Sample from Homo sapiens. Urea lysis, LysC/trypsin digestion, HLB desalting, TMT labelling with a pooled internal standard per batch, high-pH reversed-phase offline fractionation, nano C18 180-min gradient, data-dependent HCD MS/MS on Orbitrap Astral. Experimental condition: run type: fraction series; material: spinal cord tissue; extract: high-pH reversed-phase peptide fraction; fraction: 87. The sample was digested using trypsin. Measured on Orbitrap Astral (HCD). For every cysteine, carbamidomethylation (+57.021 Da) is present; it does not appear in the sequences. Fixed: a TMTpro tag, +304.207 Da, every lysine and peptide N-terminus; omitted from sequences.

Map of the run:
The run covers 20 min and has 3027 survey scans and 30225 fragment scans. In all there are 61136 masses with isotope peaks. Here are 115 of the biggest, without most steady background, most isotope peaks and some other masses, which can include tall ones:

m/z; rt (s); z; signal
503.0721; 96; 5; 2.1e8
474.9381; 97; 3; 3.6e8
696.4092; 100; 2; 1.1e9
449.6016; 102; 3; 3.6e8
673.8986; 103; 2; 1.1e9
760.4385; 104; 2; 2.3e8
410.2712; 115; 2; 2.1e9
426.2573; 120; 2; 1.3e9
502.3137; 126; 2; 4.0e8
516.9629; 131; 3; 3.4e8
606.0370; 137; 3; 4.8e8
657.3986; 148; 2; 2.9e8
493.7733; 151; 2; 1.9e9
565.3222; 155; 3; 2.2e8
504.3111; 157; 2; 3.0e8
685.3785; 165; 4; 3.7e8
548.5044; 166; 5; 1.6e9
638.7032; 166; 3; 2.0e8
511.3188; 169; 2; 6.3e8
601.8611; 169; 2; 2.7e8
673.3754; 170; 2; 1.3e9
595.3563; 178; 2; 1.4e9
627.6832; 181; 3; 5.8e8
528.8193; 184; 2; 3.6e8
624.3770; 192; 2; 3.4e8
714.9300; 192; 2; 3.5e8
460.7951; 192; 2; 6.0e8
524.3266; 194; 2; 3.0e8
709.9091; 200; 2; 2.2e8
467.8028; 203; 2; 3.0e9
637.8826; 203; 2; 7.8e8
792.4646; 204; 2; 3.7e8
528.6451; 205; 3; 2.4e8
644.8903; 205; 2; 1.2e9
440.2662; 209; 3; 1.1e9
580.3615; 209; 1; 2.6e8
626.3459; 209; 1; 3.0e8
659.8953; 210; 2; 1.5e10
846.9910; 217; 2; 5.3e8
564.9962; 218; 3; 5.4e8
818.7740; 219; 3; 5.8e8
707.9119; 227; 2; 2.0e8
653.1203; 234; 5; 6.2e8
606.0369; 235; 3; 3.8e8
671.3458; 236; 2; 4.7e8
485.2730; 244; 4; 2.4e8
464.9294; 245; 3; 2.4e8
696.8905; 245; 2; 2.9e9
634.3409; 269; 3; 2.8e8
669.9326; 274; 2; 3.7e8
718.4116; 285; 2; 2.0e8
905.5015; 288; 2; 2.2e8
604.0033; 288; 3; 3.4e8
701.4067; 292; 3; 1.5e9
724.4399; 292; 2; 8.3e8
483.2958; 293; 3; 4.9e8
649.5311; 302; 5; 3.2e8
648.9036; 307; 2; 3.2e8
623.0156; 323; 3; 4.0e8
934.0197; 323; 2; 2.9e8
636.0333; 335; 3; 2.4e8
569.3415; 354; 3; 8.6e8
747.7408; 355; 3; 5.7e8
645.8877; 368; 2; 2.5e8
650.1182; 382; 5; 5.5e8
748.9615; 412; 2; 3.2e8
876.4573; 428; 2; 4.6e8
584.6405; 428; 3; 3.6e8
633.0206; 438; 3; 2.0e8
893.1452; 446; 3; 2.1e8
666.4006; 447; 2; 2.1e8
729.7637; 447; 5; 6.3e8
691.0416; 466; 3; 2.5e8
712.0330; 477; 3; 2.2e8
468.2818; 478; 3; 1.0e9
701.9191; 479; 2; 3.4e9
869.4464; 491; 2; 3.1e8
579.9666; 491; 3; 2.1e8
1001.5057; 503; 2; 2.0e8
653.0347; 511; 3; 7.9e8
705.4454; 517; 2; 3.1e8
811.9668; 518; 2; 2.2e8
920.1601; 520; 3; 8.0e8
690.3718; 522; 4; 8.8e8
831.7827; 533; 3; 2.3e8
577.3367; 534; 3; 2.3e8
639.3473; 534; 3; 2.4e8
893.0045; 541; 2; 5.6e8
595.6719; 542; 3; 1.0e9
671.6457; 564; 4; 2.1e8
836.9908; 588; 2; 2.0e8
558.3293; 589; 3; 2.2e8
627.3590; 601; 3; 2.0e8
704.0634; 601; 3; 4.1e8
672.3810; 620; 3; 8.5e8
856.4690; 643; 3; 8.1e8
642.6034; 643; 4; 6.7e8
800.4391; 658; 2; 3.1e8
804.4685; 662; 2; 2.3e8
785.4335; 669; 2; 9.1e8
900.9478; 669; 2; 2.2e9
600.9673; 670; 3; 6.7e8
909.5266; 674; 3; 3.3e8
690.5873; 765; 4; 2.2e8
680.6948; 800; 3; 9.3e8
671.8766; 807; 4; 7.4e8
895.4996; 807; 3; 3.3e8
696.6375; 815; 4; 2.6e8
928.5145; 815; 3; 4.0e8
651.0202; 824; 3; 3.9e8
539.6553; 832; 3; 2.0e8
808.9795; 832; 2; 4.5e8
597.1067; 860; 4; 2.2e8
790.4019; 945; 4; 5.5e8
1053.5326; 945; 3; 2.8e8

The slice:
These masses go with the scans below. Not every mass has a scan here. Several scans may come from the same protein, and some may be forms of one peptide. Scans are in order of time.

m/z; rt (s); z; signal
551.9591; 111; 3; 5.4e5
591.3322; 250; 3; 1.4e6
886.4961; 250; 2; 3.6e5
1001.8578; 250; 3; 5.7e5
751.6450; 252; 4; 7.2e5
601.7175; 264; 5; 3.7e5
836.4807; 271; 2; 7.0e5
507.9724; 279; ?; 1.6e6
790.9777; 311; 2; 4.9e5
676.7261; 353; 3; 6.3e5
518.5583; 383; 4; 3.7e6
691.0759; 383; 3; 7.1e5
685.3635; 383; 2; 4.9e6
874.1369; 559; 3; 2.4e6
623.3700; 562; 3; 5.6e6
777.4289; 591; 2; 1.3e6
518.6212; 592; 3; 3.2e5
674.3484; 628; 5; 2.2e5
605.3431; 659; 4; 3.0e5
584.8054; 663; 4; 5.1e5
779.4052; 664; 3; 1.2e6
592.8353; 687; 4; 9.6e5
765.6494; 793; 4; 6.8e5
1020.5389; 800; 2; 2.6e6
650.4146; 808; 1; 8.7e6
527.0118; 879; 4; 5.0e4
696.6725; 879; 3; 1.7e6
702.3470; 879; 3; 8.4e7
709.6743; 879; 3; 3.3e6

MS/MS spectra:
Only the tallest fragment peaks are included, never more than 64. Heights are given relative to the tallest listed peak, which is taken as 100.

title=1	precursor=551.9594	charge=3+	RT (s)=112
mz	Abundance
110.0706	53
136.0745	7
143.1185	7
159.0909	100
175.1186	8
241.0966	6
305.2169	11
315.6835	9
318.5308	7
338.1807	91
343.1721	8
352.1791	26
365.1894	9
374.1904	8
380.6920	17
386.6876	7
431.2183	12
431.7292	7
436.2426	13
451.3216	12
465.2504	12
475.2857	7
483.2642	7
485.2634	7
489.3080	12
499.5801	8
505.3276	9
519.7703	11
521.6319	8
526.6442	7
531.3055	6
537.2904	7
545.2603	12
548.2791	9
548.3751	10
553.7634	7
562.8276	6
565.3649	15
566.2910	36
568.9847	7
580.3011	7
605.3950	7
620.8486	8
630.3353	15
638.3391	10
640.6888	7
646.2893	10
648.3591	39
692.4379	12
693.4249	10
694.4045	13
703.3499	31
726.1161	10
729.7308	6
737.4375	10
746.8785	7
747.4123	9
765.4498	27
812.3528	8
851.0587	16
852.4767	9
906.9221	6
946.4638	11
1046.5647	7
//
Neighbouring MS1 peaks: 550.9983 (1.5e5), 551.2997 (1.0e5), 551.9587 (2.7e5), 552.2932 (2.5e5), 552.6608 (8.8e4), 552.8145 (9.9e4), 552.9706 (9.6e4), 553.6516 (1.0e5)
Peak identities: {"y1": 451.32, "y3": 565.36, "y4": 694.40, "y5": 765.45, "b1": 465.25, "b2": 566.29, "b3": 703.35, "b3 2+": 352.18, "b6 2+": 545.26, "b2-H2O": 548.28, "b3-H2O 2+": 343.17, "immonium H": 110.07, "immonium W": 159.09, "cleaved tag": 305.22}
Interpretation: CTHWAEGGK
Confidence: confident, 99%

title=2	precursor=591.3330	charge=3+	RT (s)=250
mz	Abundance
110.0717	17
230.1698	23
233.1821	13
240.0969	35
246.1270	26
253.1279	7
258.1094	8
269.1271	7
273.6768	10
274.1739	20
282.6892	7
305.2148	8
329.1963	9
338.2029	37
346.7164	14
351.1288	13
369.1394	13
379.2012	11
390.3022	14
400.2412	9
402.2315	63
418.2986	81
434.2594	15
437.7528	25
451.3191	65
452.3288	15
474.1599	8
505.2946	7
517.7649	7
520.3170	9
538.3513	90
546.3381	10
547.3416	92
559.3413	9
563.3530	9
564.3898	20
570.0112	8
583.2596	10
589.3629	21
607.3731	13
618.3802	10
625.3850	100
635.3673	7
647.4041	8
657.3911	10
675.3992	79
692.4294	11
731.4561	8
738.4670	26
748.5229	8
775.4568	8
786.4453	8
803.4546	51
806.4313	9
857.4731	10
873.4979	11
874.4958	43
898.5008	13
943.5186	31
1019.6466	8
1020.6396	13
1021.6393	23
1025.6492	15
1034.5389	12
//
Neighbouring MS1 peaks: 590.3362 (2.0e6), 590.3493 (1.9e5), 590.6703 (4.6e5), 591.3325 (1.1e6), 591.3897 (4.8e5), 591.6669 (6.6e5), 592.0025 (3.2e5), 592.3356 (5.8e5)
Peak identities: {"y1": 451.32, "y2": 538.35, "y3": 625.39, "y4": 738.47, "y5": 898.50, "b1": 418.30, "b2": 547.34, "b3": 675.40, "b4": 803.45, "b5": 874.50, "y3-H2O": 607.37, "b3-H2O": 657.39, "b5-NH3": 857.47, "a1": 390.30, "a3": 647.40, "internal-EQ-H2O": 240.10, "internal-EQ": 258.11, "cleaved tag": 305.21}
Interpretation: LEQQACLSSK
Confidence: confident, 99%

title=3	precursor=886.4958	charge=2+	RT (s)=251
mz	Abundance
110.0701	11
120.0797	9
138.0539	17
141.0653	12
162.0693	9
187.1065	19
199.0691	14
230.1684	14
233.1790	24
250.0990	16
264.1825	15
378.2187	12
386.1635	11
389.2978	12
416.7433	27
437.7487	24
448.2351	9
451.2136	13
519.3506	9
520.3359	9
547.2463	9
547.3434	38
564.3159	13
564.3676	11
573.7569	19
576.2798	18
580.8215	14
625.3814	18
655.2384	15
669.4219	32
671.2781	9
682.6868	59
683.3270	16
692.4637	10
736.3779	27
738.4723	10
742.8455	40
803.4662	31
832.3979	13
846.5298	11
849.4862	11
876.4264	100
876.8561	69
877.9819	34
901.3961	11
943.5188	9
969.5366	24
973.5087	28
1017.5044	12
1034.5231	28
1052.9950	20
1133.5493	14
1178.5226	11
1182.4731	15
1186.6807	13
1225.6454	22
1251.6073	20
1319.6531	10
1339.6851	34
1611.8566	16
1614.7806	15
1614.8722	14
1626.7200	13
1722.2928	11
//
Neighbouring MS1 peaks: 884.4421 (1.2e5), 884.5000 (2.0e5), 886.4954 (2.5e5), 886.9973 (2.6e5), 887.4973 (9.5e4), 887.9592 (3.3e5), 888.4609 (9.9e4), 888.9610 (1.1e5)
Same neutral mass as scan 2, at another charge and at about the same time. Shared peaks include that scan's b2, b4, y3 and y4.
Peak identities: {"y3": 625.38, "y4": 738.47, "y6": 969.54, "y8": 1225.65, "b2": 547.34, "b4": 803.47, "b6": 1034.52, "y2-H2O": 520.34, "b6-NH3": 1017.50, "a2": 519.35, "p-NH3 2+": 877.98}
Interpretation: LEQQACLSSK
Confidence: probable, 90%

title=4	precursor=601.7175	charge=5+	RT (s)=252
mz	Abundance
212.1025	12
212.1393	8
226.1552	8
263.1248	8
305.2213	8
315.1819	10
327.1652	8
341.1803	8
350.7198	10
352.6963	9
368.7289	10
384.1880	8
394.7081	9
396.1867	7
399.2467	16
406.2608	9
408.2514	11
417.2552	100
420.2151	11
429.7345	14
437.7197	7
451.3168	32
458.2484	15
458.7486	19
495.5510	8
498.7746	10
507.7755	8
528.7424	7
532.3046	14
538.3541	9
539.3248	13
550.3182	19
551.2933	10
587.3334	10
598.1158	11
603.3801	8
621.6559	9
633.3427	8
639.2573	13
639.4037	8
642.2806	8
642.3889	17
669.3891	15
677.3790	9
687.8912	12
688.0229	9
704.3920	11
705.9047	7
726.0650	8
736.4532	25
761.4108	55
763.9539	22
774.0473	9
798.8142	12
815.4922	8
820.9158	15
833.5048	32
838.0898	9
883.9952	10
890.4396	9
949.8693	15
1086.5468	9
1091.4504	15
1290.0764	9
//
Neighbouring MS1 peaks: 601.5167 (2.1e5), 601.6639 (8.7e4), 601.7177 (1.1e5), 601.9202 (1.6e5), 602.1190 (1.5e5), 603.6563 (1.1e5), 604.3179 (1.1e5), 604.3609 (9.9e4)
Peak identities: {"y1": 451.32, "y3": 639.40, "y4": 736.45, "y4 2+": 368.73, "y5": 833.50, "y5 2+": 417.26, "b1": 406.26, "b3": 550.32, "b5": 704.39, "b6": 761.41, "y5-H2O": 815.49, "y5-H2O 2+": 408.25, "b3-H2O": 532.30, "p-NH3 5+": 598.12, "internal-PGG": 212.10, "internal-PGVS": 341.18}
Interpretation: TGSPGGPGVSGGSPAGGAGGGSSGLPPSTK selected as M+1
Confidence: probable, 90%

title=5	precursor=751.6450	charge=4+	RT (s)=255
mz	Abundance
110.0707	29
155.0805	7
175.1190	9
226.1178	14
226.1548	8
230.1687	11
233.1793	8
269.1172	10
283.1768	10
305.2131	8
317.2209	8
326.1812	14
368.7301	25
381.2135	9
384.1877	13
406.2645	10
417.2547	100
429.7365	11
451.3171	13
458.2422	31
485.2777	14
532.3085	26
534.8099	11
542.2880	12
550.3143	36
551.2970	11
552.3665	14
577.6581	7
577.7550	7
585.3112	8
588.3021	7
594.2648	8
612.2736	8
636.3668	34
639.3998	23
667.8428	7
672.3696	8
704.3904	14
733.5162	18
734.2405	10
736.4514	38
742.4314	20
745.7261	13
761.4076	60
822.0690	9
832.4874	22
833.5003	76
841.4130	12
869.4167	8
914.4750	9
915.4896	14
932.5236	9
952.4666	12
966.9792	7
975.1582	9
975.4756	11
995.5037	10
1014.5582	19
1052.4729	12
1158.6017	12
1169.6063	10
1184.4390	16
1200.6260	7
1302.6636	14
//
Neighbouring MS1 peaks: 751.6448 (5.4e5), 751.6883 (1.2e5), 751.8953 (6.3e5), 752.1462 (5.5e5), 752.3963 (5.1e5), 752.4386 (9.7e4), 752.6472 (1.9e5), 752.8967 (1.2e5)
Peak identities: {"y1": 451.32, "y2": 552.37, "y3": 639.40, "y4": 736.45, "y4 2+": 368.73, "y5": 833.50, "y5 2+": 417.25, "y21 2+": 995.50, "b1": 406.26, "b3": 550.31, "b5": 704.39, "b6": 761.41, "b8": 915.49, "b9": 1014.56, "b11": 1158.60, "b13": 1302.66, "y19-H2O 2+": 914.48, "b3-H2O": 532.31, "internal-PG": 155.08, "internal-PAG": 226.12, "cleaved tag": 305.21}
Interpretation: TGSPGGPGVSGGSPAGGAGGGSSGLPPSTK
Confidence: probable, 90%

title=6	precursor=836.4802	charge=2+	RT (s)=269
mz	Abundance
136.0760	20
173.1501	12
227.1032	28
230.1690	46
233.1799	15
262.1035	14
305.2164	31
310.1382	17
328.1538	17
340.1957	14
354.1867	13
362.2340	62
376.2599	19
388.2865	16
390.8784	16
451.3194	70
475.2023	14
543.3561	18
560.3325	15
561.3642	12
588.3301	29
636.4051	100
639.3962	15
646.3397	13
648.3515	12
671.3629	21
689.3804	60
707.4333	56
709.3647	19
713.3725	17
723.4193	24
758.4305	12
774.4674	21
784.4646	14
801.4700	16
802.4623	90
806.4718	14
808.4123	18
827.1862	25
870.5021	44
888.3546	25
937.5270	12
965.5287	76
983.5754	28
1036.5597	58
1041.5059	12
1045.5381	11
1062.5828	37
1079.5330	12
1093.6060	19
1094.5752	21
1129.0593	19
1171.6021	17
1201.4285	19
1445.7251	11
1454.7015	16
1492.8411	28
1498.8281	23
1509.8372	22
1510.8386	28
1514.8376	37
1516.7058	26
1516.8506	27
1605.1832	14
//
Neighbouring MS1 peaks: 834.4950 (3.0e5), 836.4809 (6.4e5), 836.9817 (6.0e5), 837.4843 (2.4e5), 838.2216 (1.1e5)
Peak identities: {"y1": 451.32, "y3": 636.41, "y4": 707.43, "y5": 870.50, "y6": 983.58, "b1": 362.23, "b3": 588.33, "b4": 689.38, "b5": 802.46, "b6": 965.53, "b7": 1036.56, "b8": 1093.61, "y2-H2O": 561.36, "b4-H2O": 671.36, "b5-H2O": 784.46, "a3": 560.33, "a5": 774.47, "a6": 937.53, "internal-PE": 227.10, "immonium Y": 136.08, "cleaved tag": 305.22}
Interpretation: GPETLYAGQK
Confidence: confident, 99%

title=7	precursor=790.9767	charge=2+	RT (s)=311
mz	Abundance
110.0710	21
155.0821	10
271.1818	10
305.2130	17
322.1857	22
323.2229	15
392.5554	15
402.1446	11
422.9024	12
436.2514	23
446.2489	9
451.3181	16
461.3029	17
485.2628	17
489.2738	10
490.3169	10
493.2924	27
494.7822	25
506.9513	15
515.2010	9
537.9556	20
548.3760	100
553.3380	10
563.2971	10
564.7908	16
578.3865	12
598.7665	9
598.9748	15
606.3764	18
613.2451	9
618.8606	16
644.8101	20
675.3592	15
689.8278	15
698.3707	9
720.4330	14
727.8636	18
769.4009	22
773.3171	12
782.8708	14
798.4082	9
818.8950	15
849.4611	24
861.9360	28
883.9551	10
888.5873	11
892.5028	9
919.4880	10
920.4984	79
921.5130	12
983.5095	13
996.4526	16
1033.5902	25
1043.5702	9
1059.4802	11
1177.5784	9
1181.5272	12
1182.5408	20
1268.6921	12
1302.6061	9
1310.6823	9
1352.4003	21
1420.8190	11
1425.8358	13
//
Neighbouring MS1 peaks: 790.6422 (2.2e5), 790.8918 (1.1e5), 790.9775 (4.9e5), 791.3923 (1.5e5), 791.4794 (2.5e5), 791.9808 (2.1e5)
Peak identities: {"y1": 451.32, "y2": 548.38, "b2": 493.29, "b3": 606.38, "b5": 849.46, "b6": 920.50, "b7": 1033.59, "a3": 578.39, "a6": 892.50, "cleaved tag": 305.21}
Interpretation: STINEALPK
Confidence: confident, 99%

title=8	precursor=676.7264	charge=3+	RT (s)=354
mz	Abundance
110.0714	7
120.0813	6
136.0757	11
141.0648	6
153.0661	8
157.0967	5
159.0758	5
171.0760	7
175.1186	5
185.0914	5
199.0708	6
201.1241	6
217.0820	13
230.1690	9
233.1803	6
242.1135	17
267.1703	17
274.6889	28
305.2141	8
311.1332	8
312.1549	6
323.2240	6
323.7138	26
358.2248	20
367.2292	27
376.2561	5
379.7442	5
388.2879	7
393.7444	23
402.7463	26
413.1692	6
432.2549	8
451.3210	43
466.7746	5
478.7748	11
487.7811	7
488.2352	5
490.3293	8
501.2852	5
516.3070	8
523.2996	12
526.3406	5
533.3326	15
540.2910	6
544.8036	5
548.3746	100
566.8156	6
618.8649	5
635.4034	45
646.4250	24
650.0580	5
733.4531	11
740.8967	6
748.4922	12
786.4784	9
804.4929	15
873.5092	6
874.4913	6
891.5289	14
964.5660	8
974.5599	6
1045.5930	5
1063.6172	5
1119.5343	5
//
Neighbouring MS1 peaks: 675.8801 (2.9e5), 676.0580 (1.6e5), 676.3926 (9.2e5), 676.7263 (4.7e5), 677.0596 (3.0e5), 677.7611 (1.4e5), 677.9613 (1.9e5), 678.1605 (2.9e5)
Peak identities: {"y1": 451.32, "y2": 548.37, "y2 2+": 274.69, "y3": 635.40, "y4": 748.49, "y6": 964.57, "b1": 376.26, "b3 2+": 323.22, "b4-NH3 2+": 358.22, "b5-NH3": 786.48, "b5-NH3 2+": 393.74, "b6-NH3": 873.51, "b7-NH3": 974.56, "b7-NH3 2+": 487.78, "b8-NH3": 1045.59, "b8-NH3 2+": 523.30, "b9-NH3 2+": 566.82, "internal-SA-H2O": 141.06, "internal-SP-CO": 157.10, "internal-SA": 159.08, "internal-SP": 185.09, "internal-SE-H2O": 199.07, "internal-LS": 201.12, "internal-SE": 217.08, "cleaved tag": 305.21}
Interpretation: ARLSASTASELSPK selected as M+2
Confidence: probable, 90%

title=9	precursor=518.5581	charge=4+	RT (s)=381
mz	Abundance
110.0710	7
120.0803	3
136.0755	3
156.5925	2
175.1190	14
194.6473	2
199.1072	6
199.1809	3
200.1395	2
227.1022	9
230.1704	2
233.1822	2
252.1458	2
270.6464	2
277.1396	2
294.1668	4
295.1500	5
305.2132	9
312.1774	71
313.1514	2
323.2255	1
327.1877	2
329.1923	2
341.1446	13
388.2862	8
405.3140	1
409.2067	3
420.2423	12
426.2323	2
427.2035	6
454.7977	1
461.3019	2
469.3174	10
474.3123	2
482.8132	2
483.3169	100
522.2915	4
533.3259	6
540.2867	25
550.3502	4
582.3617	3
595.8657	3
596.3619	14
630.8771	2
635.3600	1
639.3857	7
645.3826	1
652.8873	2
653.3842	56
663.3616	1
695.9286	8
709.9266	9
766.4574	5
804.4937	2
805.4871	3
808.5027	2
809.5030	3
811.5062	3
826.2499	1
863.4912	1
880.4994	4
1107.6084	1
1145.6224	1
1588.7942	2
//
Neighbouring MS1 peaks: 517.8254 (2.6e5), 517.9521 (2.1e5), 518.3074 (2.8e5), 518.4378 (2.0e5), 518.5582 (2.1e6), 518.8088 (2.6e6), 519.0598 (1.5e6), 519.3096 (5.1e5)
Peak identities: {"y1": 175.12, "y2": 312.18, "y2 2+": 156.59, "y3": 427.20, "y4": 540.29, "y4 2+": 270.65, "y5 2+": 327.19, "y6": 766.46, "y7": 880.50, "y7 3+": 294.17, "b1": 420.24, "b2": 533.33, "b3 2+": 483.32, "b5 2+": 596.36, "b7 2+": 709.93, "y2-NH3": 295.15, "y5-H2O": 635.36, "b3-H2O 2+": 474.31, "internal-PE-CO": 199.11, "internal-PE": 227.10, "internal-PEN": 341.14, "immonium H": 110.07, "cleaved tag": 305.21}
Interpretation: DLKPENLILDHR
Confidence: confident, 99%

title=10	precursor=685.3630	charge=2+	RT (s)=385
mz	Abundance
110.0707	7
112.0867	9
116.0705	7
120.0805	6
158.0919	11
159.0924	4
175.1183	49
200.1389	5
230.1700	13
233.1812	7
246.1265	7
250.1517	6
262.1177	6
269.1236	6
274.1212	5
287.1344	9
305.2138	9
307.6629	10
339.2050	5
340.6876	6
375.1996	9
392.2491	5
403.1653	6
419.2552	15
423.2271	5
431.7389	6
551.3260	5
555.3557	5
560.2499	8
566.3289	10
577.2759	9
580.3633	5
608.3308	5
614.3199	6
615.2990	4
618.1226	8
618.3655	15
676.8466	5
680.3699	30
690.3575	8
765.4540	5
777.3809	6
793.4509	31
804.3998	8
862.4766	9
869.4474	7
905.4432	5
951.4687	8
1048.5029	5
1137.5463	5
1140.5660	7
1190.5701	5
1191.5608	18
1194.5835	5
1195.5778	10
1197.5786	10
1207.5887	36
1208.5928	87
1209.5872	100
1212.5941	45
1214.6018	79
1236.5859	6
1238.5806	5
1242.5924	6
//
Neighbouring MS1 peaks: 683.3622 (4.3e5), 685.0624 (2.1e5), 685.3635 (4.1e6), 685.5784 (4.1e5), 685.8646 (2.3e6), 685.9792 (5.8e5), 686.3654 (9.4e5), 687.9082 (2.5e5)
Peak identities: {"y1": 175.12, "y4": 577.28, "y5": 690.36, "y6": 804.40, "y7": 951.47, "b1": 419.26, "b2": 566.33, "b3": 680.37, "b4": 793.45, "y1-NH3": 158.09, "y2-NH3": 287.13, "y4-NH3": 560.25, "a4": 765.45, "p-NH3 2+": 676.85, "internal-FNI": 375.20, "internal-CLE": 403.17, "immonium R-NH3": 112.09, "immonium F": 120.08, "cleaved tag": 305.21}
Interpretation: NFNICLER
Confidence: confident, 99%

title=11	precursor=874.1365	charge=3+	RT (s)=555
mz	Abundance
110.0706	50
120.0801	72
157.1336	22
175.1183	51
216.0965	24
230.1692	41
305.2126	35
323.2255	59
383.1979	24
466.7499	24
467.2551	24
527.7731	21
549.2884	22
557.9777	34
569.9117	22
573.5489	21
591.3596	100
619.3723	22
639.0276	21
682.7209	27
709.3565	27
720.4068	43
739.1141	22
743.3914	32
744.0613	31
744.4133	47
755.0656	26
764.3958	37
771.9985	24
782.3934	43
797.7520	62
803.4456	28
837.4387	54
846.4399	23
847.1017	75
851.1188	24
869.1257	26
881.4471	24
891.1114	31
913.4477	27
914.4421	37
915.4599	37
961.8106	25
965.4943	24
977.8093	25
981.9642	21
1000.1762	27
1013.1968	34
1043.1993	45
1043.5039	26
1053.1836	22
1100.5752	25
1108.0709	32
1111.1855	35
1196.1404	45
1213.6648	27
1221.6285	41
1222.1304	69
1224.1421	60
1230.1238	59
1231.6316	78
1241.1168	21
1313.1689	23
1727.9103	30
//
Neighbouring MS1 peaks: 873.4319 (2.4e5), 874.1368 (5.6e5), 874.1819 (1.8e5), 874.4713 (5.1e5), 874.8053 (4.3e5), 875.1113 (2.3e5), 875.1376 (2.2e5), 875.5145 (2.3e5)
Peak identities: {"y1": 175.12, "y5": 591.36, "y7": 803.45, "y14 2+": 744.41, "y22 2+": 1108.07, "b20 2+": 1100.58, "y11-NH3": 1213.66, "y17-NH3": 1727.91, "immonium F": 120.08, "cleaved tag": 305.21}
Interpretation: TSSPAQGAEASVSALRPDLGFVR
Confidence: probable, 90%

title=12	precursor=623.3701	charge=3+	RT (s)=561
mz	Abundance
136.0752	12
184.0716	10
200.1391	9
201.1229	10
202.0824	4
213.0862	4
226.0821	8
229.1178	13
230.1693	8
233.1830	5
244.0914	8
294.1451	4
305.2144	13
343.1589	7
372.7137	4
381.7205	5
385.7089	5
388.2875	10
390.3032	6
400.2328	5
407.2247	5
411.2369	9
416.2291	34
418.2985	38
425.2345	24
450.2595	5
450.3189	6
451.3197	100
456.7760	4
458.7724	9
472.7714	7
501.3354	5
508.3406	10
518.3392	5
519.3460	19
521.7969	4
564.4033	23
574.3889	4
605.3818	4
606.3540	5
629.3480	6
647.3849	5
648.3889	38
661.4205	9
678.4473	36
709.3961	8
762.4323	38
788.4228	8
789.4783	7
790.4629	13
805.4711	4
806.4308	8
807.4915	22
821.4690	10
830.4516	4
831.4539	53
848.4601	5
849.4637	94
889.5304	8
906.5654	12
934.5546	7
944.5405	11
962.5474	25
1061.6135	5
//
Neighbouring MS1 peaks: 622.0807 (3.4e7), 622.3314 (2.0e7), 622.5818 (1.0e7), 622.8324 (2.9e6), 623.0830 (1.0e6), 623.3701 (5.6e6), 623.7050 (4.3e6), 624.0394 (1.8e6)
Peak identities: {"y1": 451.32, "y2": 564.40, "y3": 678.45, "y4": 807.49, "y5": 906.57, "b1": 418.30, "b2": 519.35, "b3": 648.39, "b4": 762.43, "b5": 849.46, "b6": 962.55, "b7": 1061.61, "y3-NH3": 661.42, "y4-H2O": 789.48, "y4-NH3": 790.46, "y5-NH3": 889.53, "b2-H2O": 501.34, "b5-H2O": 831.45, "b6-H2O": 944.54, "a1": 390.30, "a5": 821.47, "p 2+": 934.55, "internal-NS-H2O": 184.07, "internal-SI": 201.12, "internal-NS": 202.08, "internal-EN-H2O": 226.08, "internal-VE": 229.12, "internal-EN": 244.09, "internal-VEN": 343.16, "cleaved tag": 305.21}
Interpretation: ITENSIVENLK
Confidence: confident, 99%

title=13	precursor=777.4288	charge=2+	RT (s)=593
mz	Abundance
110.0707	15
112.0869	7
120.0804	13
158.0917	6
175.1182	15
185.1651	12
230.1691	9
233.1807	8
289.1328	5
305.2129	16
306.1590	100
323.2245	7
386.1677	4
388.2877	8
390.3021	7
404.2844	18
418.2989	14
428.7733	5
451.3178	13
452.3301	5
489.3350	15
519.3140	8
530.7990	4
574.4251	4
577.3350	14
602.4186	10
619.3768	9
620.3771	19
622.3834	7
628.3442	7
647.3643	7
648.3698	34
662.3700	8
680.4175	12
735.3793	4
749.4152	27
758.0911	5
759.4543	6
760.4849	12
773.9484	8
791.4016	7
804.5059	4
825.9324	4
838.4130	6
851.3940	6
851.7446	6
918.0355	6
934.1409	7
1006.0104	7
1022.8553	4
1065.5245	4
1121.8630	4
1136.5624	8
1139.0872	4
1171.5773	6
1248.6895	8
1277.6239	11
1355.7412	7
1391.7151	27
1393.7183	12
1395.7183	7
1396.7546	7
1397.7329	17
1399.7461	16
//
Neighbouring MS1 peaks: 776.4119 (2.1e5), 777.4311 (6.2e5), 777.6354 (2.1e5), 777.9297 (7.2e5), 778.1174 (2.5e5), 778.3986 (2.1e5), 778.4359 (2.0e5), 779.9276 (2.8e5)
Peak identities: {"y1": 175.12, "y2": 306.16, "y7": 851.39, "y9": 1065.52, "y10": 1136.56, "b1": 418.30, "b2": 489.34, "b3": 602.42, "b5": 804.51, "b9": 1248.69, "y1-NH3": 158.09, "y2-NH3": 289.13, "a1": 390.30, "a3": 574.43, "immonium R-NH3": 112.09, "cleaved tag": 305.21}
Interpretation: LALTTSLEDMR
Confidence: confident, 99%

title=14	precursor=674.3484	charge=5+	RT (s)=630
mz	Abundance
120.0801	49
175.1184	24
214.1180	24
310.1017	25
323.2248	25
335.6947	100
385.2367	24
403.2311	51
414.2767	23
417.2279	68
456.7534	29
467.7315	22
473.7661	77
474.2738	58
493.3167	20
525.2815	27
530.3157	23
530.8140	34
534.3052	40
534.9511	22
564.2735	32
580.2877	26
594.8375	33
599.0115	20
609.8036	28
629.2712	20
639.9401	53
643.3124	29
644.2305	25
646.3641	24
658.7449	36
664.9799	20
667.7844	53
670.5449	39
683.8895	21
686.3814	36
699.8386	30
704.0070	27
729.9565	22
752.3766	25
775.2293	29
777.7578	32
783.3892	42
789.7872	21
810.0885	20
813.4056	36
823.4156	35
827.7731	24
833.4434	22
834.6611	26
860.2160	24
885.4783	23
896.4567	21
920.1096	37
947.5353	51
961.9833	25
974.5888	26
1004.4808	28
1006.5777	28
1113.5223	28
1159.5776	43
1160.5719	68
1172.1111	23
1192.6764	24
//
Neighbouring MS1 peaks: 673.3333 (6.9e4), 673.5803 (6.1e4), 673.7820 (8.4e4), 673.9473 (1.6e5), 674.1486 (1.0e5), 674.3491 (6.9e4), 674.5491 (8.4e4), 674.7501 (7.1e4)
Peak identities: none
Interpretation: no confident match

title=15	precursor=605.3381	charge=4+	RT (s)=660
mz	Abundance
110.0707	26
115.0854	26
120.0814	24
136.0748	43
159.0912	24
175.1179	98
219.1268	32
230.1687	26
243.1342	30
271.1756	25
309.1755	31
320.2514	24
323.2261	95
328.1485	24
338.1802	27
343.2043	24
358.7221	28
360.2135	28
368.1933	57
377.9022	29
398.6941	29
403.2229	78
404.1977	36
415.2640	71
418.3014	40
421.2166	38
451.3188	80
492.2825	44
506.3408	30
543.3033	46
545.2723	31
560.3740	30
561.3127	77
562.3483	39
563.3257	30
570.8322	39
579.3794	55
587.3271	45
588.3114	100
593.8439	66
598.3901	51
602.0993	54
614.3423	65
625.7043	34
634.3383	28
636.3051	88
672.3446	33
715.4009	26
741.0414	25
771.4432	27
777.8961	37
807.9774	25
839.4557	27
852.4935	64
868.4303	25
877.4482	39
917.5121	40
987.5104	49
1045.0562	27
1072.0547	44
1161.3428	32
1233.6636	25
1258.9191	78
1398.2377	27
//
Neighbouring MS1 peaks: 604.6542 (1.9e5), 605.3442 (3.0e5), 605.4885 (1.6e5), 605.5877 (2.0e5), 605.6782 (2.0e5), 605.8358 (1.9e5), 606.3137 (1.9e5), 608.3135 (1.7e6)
Peak identities: {"y1": 451.32, "y2": 579.38, "y4 2+": 415.26, "y7 2+": 593.84, "y10 2+": 771.44, "b3": 636.31, "b6": 877.45, "y2-NH3": 562.35, "immonium H": 110.07}
Interpretation: CGNVAAILELDEHLQK
Confidence: probable, 90%

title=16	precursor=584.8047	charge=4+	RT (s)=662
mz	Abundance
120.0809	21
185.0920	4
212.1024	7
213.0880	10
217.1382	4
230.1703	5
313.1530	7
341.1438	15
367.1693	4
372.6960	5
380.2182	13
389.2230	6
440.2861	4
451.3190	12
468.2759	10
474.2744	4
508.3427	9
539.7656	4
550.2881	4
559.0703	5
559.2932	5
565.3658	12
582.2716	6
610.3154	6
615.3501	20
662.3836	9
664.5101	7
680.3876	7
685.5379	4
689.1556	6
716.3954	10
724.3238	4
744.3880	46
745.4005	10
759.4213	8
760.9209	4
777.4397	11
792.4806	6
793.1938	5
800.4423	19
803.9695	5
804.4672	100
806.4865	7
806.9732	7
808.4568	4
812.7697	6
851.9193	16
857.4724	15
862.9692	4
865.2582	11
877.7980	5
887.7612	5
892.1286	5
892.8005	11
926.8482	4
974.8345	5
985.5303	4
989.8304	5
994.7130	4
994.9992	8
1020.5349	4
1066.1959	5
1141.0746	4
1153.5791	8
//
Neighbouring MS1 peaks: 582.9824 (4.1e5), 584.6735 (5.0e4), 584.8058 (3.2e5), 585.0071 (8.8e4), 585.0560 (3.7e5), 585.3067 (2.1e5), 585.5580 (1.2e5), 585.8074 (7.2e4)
Peak identities: {"y1": 451.32, "y2": 508.34, "y3": 565.37, "y4": 680.39, "y5": 777.44, "y5 2+": 389.22, "y8": 1020.53, "y9 2+": 559.29, "b1": 468.28, "b2": 615.35, "b3": 744.39, "b4": 857.47, "b5": 985.53, "y4-H2O": 662.38, "y5-H2O": 759.42, "y5-H2O 2+": 380.22, "y9-H2O 2+": 550.29, "a1": 440.29, "a3": 716.40, "internal-PGG": 212.10, "internal-PGGE": 341.14, "immonium F": 120.08}
Interpretation: YFEIQFSPGGEPDGGK
Confidence: confident, 99%

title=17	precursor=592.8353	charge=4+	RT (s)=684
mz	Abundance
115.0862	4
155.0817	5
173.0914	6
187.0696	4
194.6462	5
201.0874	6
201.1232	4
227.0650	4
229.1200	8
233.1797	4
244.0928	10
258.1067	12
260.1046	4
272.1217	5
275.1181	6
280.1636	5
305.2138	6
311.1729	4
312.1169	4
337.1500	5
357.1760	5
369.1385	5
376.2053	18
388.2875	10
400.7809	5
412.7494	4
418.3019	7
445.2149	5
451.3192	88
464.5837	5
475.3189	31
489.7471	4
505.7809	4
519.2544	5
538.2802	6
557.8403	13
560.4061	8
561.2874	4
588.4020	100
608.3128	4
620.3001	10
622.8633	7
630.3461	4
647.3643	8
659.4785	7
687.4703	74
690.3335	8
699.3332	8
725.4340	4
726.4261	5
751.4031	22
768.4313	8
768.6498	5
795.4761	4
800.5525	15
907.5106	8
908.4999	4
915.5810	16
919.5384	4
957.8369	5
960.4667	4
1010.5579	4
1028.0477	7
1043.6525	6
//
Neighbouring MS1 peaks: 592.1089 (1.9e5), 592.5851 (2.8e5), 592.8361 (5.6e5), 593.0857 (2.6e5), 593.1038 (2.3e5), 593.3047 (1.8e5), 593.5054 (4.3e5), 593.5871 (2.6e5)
Peak identities: {"y1": 451.32, "b1": 418.30, "b2": 475.32, "b3": 588.40, "b4": 687.47, "b5": 800.55, "b6": 915.58, "a3": 560.41, "a4": 659.48, "internal-Q[Deamidated]A-CO": 173.09, "internal-EG": 187.07, "internal-Q[Deamidated]A": 201.09, "internal-LD-CO": 201.12, "internal-LD": 229.12, "internal-AEG": 258.11, "internal-VC": 260.10, "internal-AEA": 272.12, "internal-AEGV": 357.18, "cleaved tag": 305.21}
Interpretation: LGLVLDQ[Deamidated]AEAEGVCRK selected as M+1
Confidence: likely, 80%
Competing matches: LGLVLDQAEAEGVCRK selected as M+2 - unlikely, 10%

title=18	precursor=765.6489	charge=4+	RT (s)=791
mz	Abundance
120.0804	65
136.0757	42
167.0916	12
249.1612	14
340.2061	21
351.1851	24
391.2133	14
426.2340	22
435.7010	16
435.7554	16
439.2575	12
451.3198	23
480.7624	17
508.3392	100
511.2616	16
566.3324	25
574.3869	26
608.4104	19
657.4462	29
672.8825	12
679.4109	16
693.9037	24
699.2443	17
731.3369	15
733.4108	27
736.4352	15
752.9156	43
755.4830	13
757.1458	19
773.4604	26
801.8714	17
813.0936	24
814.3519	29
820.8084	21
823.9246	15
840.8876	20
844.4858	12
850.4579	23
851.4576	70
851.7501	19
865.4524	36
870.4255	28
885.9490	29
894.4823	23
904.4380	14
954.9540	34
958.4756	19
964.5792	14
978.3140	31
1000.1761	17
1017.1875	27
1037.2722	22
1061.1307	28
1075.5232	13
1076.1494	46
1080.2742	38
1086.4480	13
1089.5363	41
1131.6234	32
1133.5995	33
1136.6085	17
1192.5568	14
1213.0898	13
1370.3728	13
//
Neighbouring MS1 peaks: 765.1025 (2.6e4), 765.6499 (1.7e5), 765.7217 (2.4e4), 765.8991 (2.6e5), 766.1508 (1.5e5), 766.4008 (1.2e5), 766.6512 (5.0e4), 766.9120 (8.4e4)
Peak identities: {"y1": 451.32, "y2": 508.34, "b2": 566.33, "b3": 679.41, "b4": 736.44, "b5": 851.46, "b13 2+": 904.44, "b16 2+": 1089.54, "y14-NH3 2+": 958.48, "immonium F": 120.08, "immonium Y": 136.08}
Interpretation: NFIGDYIGMEEHPELQQFVGK
Confidence: probable, 90%

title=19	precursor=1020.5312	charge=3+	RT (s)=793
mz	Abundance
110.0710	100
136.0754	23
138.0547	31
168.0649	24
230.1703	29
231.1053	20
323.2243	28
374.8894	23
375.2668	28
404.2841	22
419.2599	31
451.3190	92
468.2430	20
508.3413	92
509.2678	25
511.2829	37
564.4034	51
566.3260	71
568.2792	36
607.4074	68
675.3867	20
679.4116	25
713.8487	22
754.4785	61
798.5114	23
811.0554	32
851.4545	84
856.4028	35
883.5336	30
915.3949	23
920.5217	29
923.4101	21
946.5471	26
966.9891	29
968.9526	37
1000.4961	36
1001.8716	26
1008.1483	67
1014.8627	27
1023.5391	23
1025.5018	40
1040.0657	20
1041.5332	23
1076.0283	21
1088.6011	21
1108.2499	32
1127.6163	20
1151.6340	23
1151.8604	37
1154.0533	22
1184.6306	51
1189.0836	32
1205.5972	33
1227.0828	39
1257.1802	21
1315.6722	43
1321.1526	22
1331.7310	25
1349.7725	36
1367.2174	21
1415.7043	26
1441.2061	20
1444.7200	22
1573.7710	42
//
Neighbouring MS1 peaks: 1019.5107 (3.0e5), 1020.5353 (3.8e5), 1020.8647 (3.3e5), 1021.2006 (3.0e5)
Same neutral mass as scan 18, in a different charge state and at about the same time. Shared peaks include scan 18's b2, b3, b5, y1 and y2.
Peak identities: {"y1": 451.32, "y2": 508.34, "y3": 607.41, "y4": 754.48, "y9": 1349.77, "y9 2+": 675.39, "y14 2+": 966.99, "y15 2+": 1023.54, "y20 2+": 1321.15, "b1": 419.26, "b2": 566.33, "b3": 679.41, "b5": 851.45, "b7": 1127.62, "b8": 1184.63, "b9": 1315.67, "b10": 1444.72, "b11": 1573.77, "b14 2+": 968.95, "b15 2+": 1025.50, "b18 2+": 1227.08, "y17-NH3 2+": 1154.05, "p-NH3 3+": 1014.86, "internal-PELQ": 468.24, "immonium H": 110.07, "immonium Y": 136.08}
Interpretation: NFIGDYIGMEEHPELQQFVGK
Confidence: confident, 99%

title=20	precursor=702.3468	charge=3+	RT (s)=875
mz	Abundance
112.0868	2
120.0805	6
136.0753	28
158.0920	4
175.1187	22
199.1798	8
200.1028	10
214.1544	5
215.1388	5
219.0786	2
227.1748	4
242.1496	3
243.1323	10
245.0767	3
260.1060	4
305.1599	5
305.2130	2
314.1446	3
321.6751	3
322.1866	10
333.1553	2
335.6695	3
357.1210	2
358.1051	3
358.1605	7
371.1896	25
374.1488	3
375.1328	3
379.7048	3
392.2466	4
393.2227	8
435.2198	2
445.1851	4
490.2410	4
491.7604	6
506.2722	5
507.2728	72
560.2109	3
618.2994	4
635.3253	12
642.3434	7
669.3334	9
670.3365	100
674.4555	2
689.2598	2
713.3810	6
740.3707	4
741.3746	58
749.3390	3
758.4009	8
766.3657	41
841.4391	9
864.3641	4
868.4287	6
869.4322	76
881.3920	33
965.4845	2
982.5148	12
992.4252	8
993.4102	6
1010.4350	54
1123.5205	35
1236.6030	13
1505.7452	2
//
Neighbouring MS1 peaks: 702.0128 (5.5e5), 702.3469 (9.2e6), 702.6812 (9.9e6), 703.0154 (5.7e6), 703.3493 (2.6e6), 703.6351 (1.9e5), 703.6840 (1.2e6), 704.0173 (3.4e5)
Peak identities: {"y1": 175.12, "y2": 322.19, "y3": 393.22, "y5": 635.33, "y6": 766.37, "y7": 881.39, "y8": 1010.44, "y9": 1123.52, "y10": 1236.60, "b1": 392.25, "b2": 507.27, "b3": 670.34, "b4": 741.37, "b5": 869.43, "b6": 982.51, "y1-NH3": 158.09, "y2-NH3": 305.16, "y4-NH3": 490.24, "y5-NH3": 618.30, "y6-NH3": 749.34, "y7-NH3": 864.36, "y8-H2O": 992.43, "y8-NH3": 993.41, "b6-NH3": 965.48, "a3": 642.34, "a4": 713.38, "a5": 841.44, "internal-LL-CO": 199.18, "internal-AQ": 200.10, "internal-QL-CO": 214.15, "internal-LE-CO": 215.14, "internal-LL": 227.17, "internal-QL": 242.15, "internal-LE": 243.13, "internal-ED": 245.08, "internal-MQ": 260.11, "internal-QNA": 314.14, "internal-NAF": 333.16, "internal-LED": 358.16, "internal-MQN": 374.15, "internal-DMQ": 375.13, "internal-MQNA": 445.19, "immonium R-NH3": 112.09, "immonium F": 120.08, "immonium Y": 136.08, "cleaved tag": 305.21}
Interpretation: SDYAQLLEDMQNAFR
Confidence: confident, 99%

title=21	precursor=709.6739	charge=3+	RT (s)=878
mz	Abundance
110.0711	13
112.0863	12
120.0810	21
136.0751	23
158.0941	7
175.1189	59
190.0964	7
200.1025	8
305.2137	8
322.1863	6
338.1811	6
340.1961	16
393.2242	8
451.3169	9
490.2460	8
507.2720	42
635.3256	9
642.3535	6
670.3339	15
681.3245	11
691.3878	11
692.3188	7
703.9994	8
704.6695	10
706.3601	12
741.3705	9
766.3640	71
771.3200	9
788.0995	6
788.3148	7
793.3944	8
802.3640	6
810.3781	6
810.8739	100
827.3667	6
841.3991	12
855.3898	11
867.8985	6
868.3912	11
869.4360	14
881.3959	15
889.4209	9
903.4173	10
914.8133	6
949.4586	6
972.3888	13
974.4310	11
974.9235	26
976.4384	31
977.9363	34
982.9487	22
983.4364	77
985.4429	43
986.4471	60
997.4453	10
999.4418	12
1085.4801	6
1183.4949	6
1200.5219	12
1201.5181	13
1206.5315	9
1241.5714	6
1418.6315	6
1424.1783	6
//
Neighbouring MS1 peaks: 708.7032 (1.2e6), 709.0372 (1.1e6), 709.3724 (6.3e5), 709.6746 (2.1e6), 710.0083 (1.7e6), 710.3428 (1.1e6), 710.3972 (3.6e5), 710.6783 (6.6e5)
Relative to scan 20, the neutral mass is about 21.98 Da heavier. Recurring here: scan 20's b4, b5, y1, y2, y3, y5, y6 and y7.
Peak identities: {"y1": 175.12, "y2": 322.19, "y3": 393.22, "y5": 635.33, "y6": 766.36, "y7": 881.40, "y13 2+": 810.87, "y14 2+": 868.39, "b2": 507.27, "b3": 670.33, "b4": 741.37, "b5": 869.44, "y1-NH3": 158.09, "y4-NH3": 490.25, "y13-NH3 2+": 802.36, "p-NH3 3+": 704.00, "internal-AQ": 200.10, "immonium R-NH3": 112.09, "immonium F": 120.08, "immonium Y": 136.08, "cleaved tag": 305.21}
Interpretation: SDYAQLLEDMQNAFR with a sodium ion in place of a proton (+21.982 Da); the site is not settled
Confidence: probable, 90%

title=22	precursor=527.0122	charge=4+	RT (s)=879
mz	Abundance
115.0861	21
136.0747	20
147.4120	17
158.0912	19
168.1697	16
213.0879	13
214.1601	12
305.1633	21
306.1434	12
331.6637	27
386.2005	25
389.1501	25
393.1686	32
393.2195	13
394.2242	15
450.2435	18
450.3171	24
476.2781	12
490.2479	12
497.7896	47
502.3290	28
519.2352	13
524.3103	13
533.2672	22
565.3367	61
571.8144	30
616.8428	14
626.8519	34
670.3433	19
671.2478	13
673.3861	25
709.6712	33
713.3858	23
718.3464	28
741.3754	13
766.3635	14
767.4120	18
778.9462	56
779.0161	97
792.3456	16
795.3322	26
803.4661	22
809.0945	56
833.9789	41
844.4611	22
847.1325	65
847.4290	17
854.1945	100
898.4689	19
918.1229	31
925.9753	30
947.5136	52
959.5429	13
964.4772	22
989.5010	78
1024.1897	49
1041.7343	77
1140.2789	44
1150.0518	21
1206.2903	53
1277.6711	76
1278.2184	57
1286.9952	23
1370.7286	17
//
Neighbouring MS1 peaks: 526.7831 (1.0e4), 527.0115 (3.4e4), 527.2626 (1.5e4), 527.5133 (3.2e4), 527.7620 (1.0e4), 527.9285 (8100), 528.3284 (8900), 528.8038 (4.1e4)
Same neutral mass as scan 20, at another charge and at about the same time. Shared peaks include scan 20's b3, b4, y3 and y6.
Peak identities: {"y3": 393.22, "y6": 766.36, "y12 2+": 718.35, "b3": 670.34, "b4": 741.38, "y1-NH3": 158.09, "y2-NH3": 305.16, "y4-NH3": 490.25, "immonium Y": 136.07}
Interpretation: SDYAQLLEDMQNAFR
Confidence: probable, 90%

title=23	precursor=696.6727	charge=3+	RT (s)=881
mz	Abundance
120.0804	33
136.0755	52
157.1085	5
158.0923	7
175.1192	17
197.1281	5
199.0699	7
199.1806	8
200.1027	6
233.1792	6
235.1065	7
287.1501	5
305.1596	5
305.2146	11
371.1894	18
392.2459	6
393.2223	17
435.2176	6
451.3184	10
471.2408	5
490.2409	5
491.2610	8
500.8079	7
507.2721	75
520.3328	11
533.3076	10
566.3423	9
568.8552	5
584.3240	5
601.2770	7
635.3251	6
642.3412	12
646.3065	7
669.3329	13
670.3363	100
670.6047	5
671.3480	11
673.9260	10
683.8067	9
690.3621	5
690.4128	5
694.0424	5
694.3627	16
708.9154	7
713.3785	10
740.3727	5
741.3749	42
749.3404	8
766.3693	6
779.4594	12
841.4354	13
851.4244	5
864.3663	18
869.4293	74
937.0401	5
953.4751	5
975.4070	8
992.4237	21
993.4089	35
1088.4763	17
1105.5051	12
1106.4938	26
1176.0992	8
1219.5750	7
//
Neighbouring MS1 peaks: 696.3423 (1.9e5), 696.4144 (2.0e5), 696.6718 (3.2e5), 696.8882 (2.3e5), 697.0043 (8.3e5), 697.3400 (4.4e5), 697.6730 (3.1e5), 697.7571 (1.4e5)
Peak identities: none
Interpretation: unknown

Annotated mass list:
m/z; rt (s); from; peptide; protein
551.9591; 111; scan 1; CTHWAEGGK; MTHFD1
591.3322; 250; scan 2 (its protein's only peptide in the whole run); LEQQACLSSK; SPOCK2 (rests on one peptide)
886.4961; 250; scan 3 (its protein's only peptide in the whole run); LEQQACLSSK; SPOCK2 (rests on one peptide)
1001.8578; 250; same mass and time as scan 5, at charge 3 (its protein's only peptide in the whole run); TGSPGGPGVSGGSPAGGAGGGSSGLPPSTK; DYNC1LI1 (rests on one peptide)
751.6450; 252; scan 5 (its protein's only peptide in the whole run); TGSPGGPGVSGGSPAGGAGGGSSGLPPSTK; DYNC1LI1 (rests on one peptide)
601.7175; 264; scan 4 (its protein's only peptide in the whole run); TGSPGGPGVSGGSPAGGAGGGSSGLPPSTK selected as M+1; DYNC1LI1 (rests on one peptide)
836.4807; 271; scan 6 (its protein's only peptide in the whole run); GPETLYAGQK; NRXN3 (rests on one peptide)
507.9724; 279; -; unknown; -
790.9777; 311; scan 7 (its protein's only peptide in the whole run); STINEALPK; REPS2 (rests on one peptide)
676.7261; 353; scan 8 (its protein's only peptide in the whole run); ARLSASTASELSPK selected as M+2; MAP7D1 (rests on one peptide)
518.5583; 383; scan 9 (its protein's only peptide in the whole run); DLKPENLILDHR; PRKG1 (rests on one peptide)
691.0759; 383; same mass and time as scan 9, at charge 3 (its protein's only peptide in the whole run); DLKPENLILDHR; PRKG1 (rests on one peptide)
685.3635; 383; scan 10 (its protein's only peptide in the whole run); NFNICLER; RPH3A (rests on one peptide)
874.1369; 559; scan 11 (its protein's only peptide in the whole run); TSSPAQGAEASVSALRPDLGFVR; PLLP (rests on one peptide)
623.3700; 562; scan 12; ITENSIVENLK; MYO1E
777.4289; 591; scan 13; LALTTSLEDMR; MTHFD1
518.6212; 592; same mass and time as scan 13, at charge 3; LALTTSLEDMR; MTHFD1
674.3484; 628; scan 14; unknown; -
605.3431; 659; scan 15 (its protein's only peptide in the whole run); CGNVAAILELDEHLQK; PPP4C (rests on one peptide)
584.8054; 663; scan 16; YFEIQFSPGGEPDGGK; MYO1E
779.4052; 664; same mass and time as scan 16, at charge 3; YFEIQFSPGGEPDGGK; MYO1E
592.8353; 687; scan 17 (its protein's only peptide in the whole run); LGLVLDQ[Deamidated]AEAEGVCRK selected as M+1 (uncertain); CAPS (rests on one peptide)
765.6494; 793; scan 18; NFIGDYIGMEEHPELQQFVGK; MYO1E
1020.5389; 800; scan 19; NFIGDYIGMEEHPELQQFVGK; MYO1E
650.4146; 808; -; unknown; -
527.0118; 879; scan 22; SDYAQLLEDMQNAFR; ATP6V1A
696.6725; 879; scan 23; unknown; -
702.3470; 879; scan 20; SDYAQLLEDMQNAFR; ATP6V1A
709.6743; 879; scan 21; SDYAQLLEDMQNAFR + a sodium ion in place of a proton (+21.982 Da) (site open); ATP6V1A

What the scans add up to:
- Scans 1 and 13: 2 peptides of C-1-tetrahydrofolate synthase, cytoplasmic (MTHFD1, P11586). These scans cover residues 573-583 and 785-793 of its 935 residues.
- Scans 12, 16, 18 and 19: 3 peptides of Unconventional myosin-Ie (MYO1E, Q12965). These scans cover residues 30-40, 173-188 and 740-760 of its 1108 residues.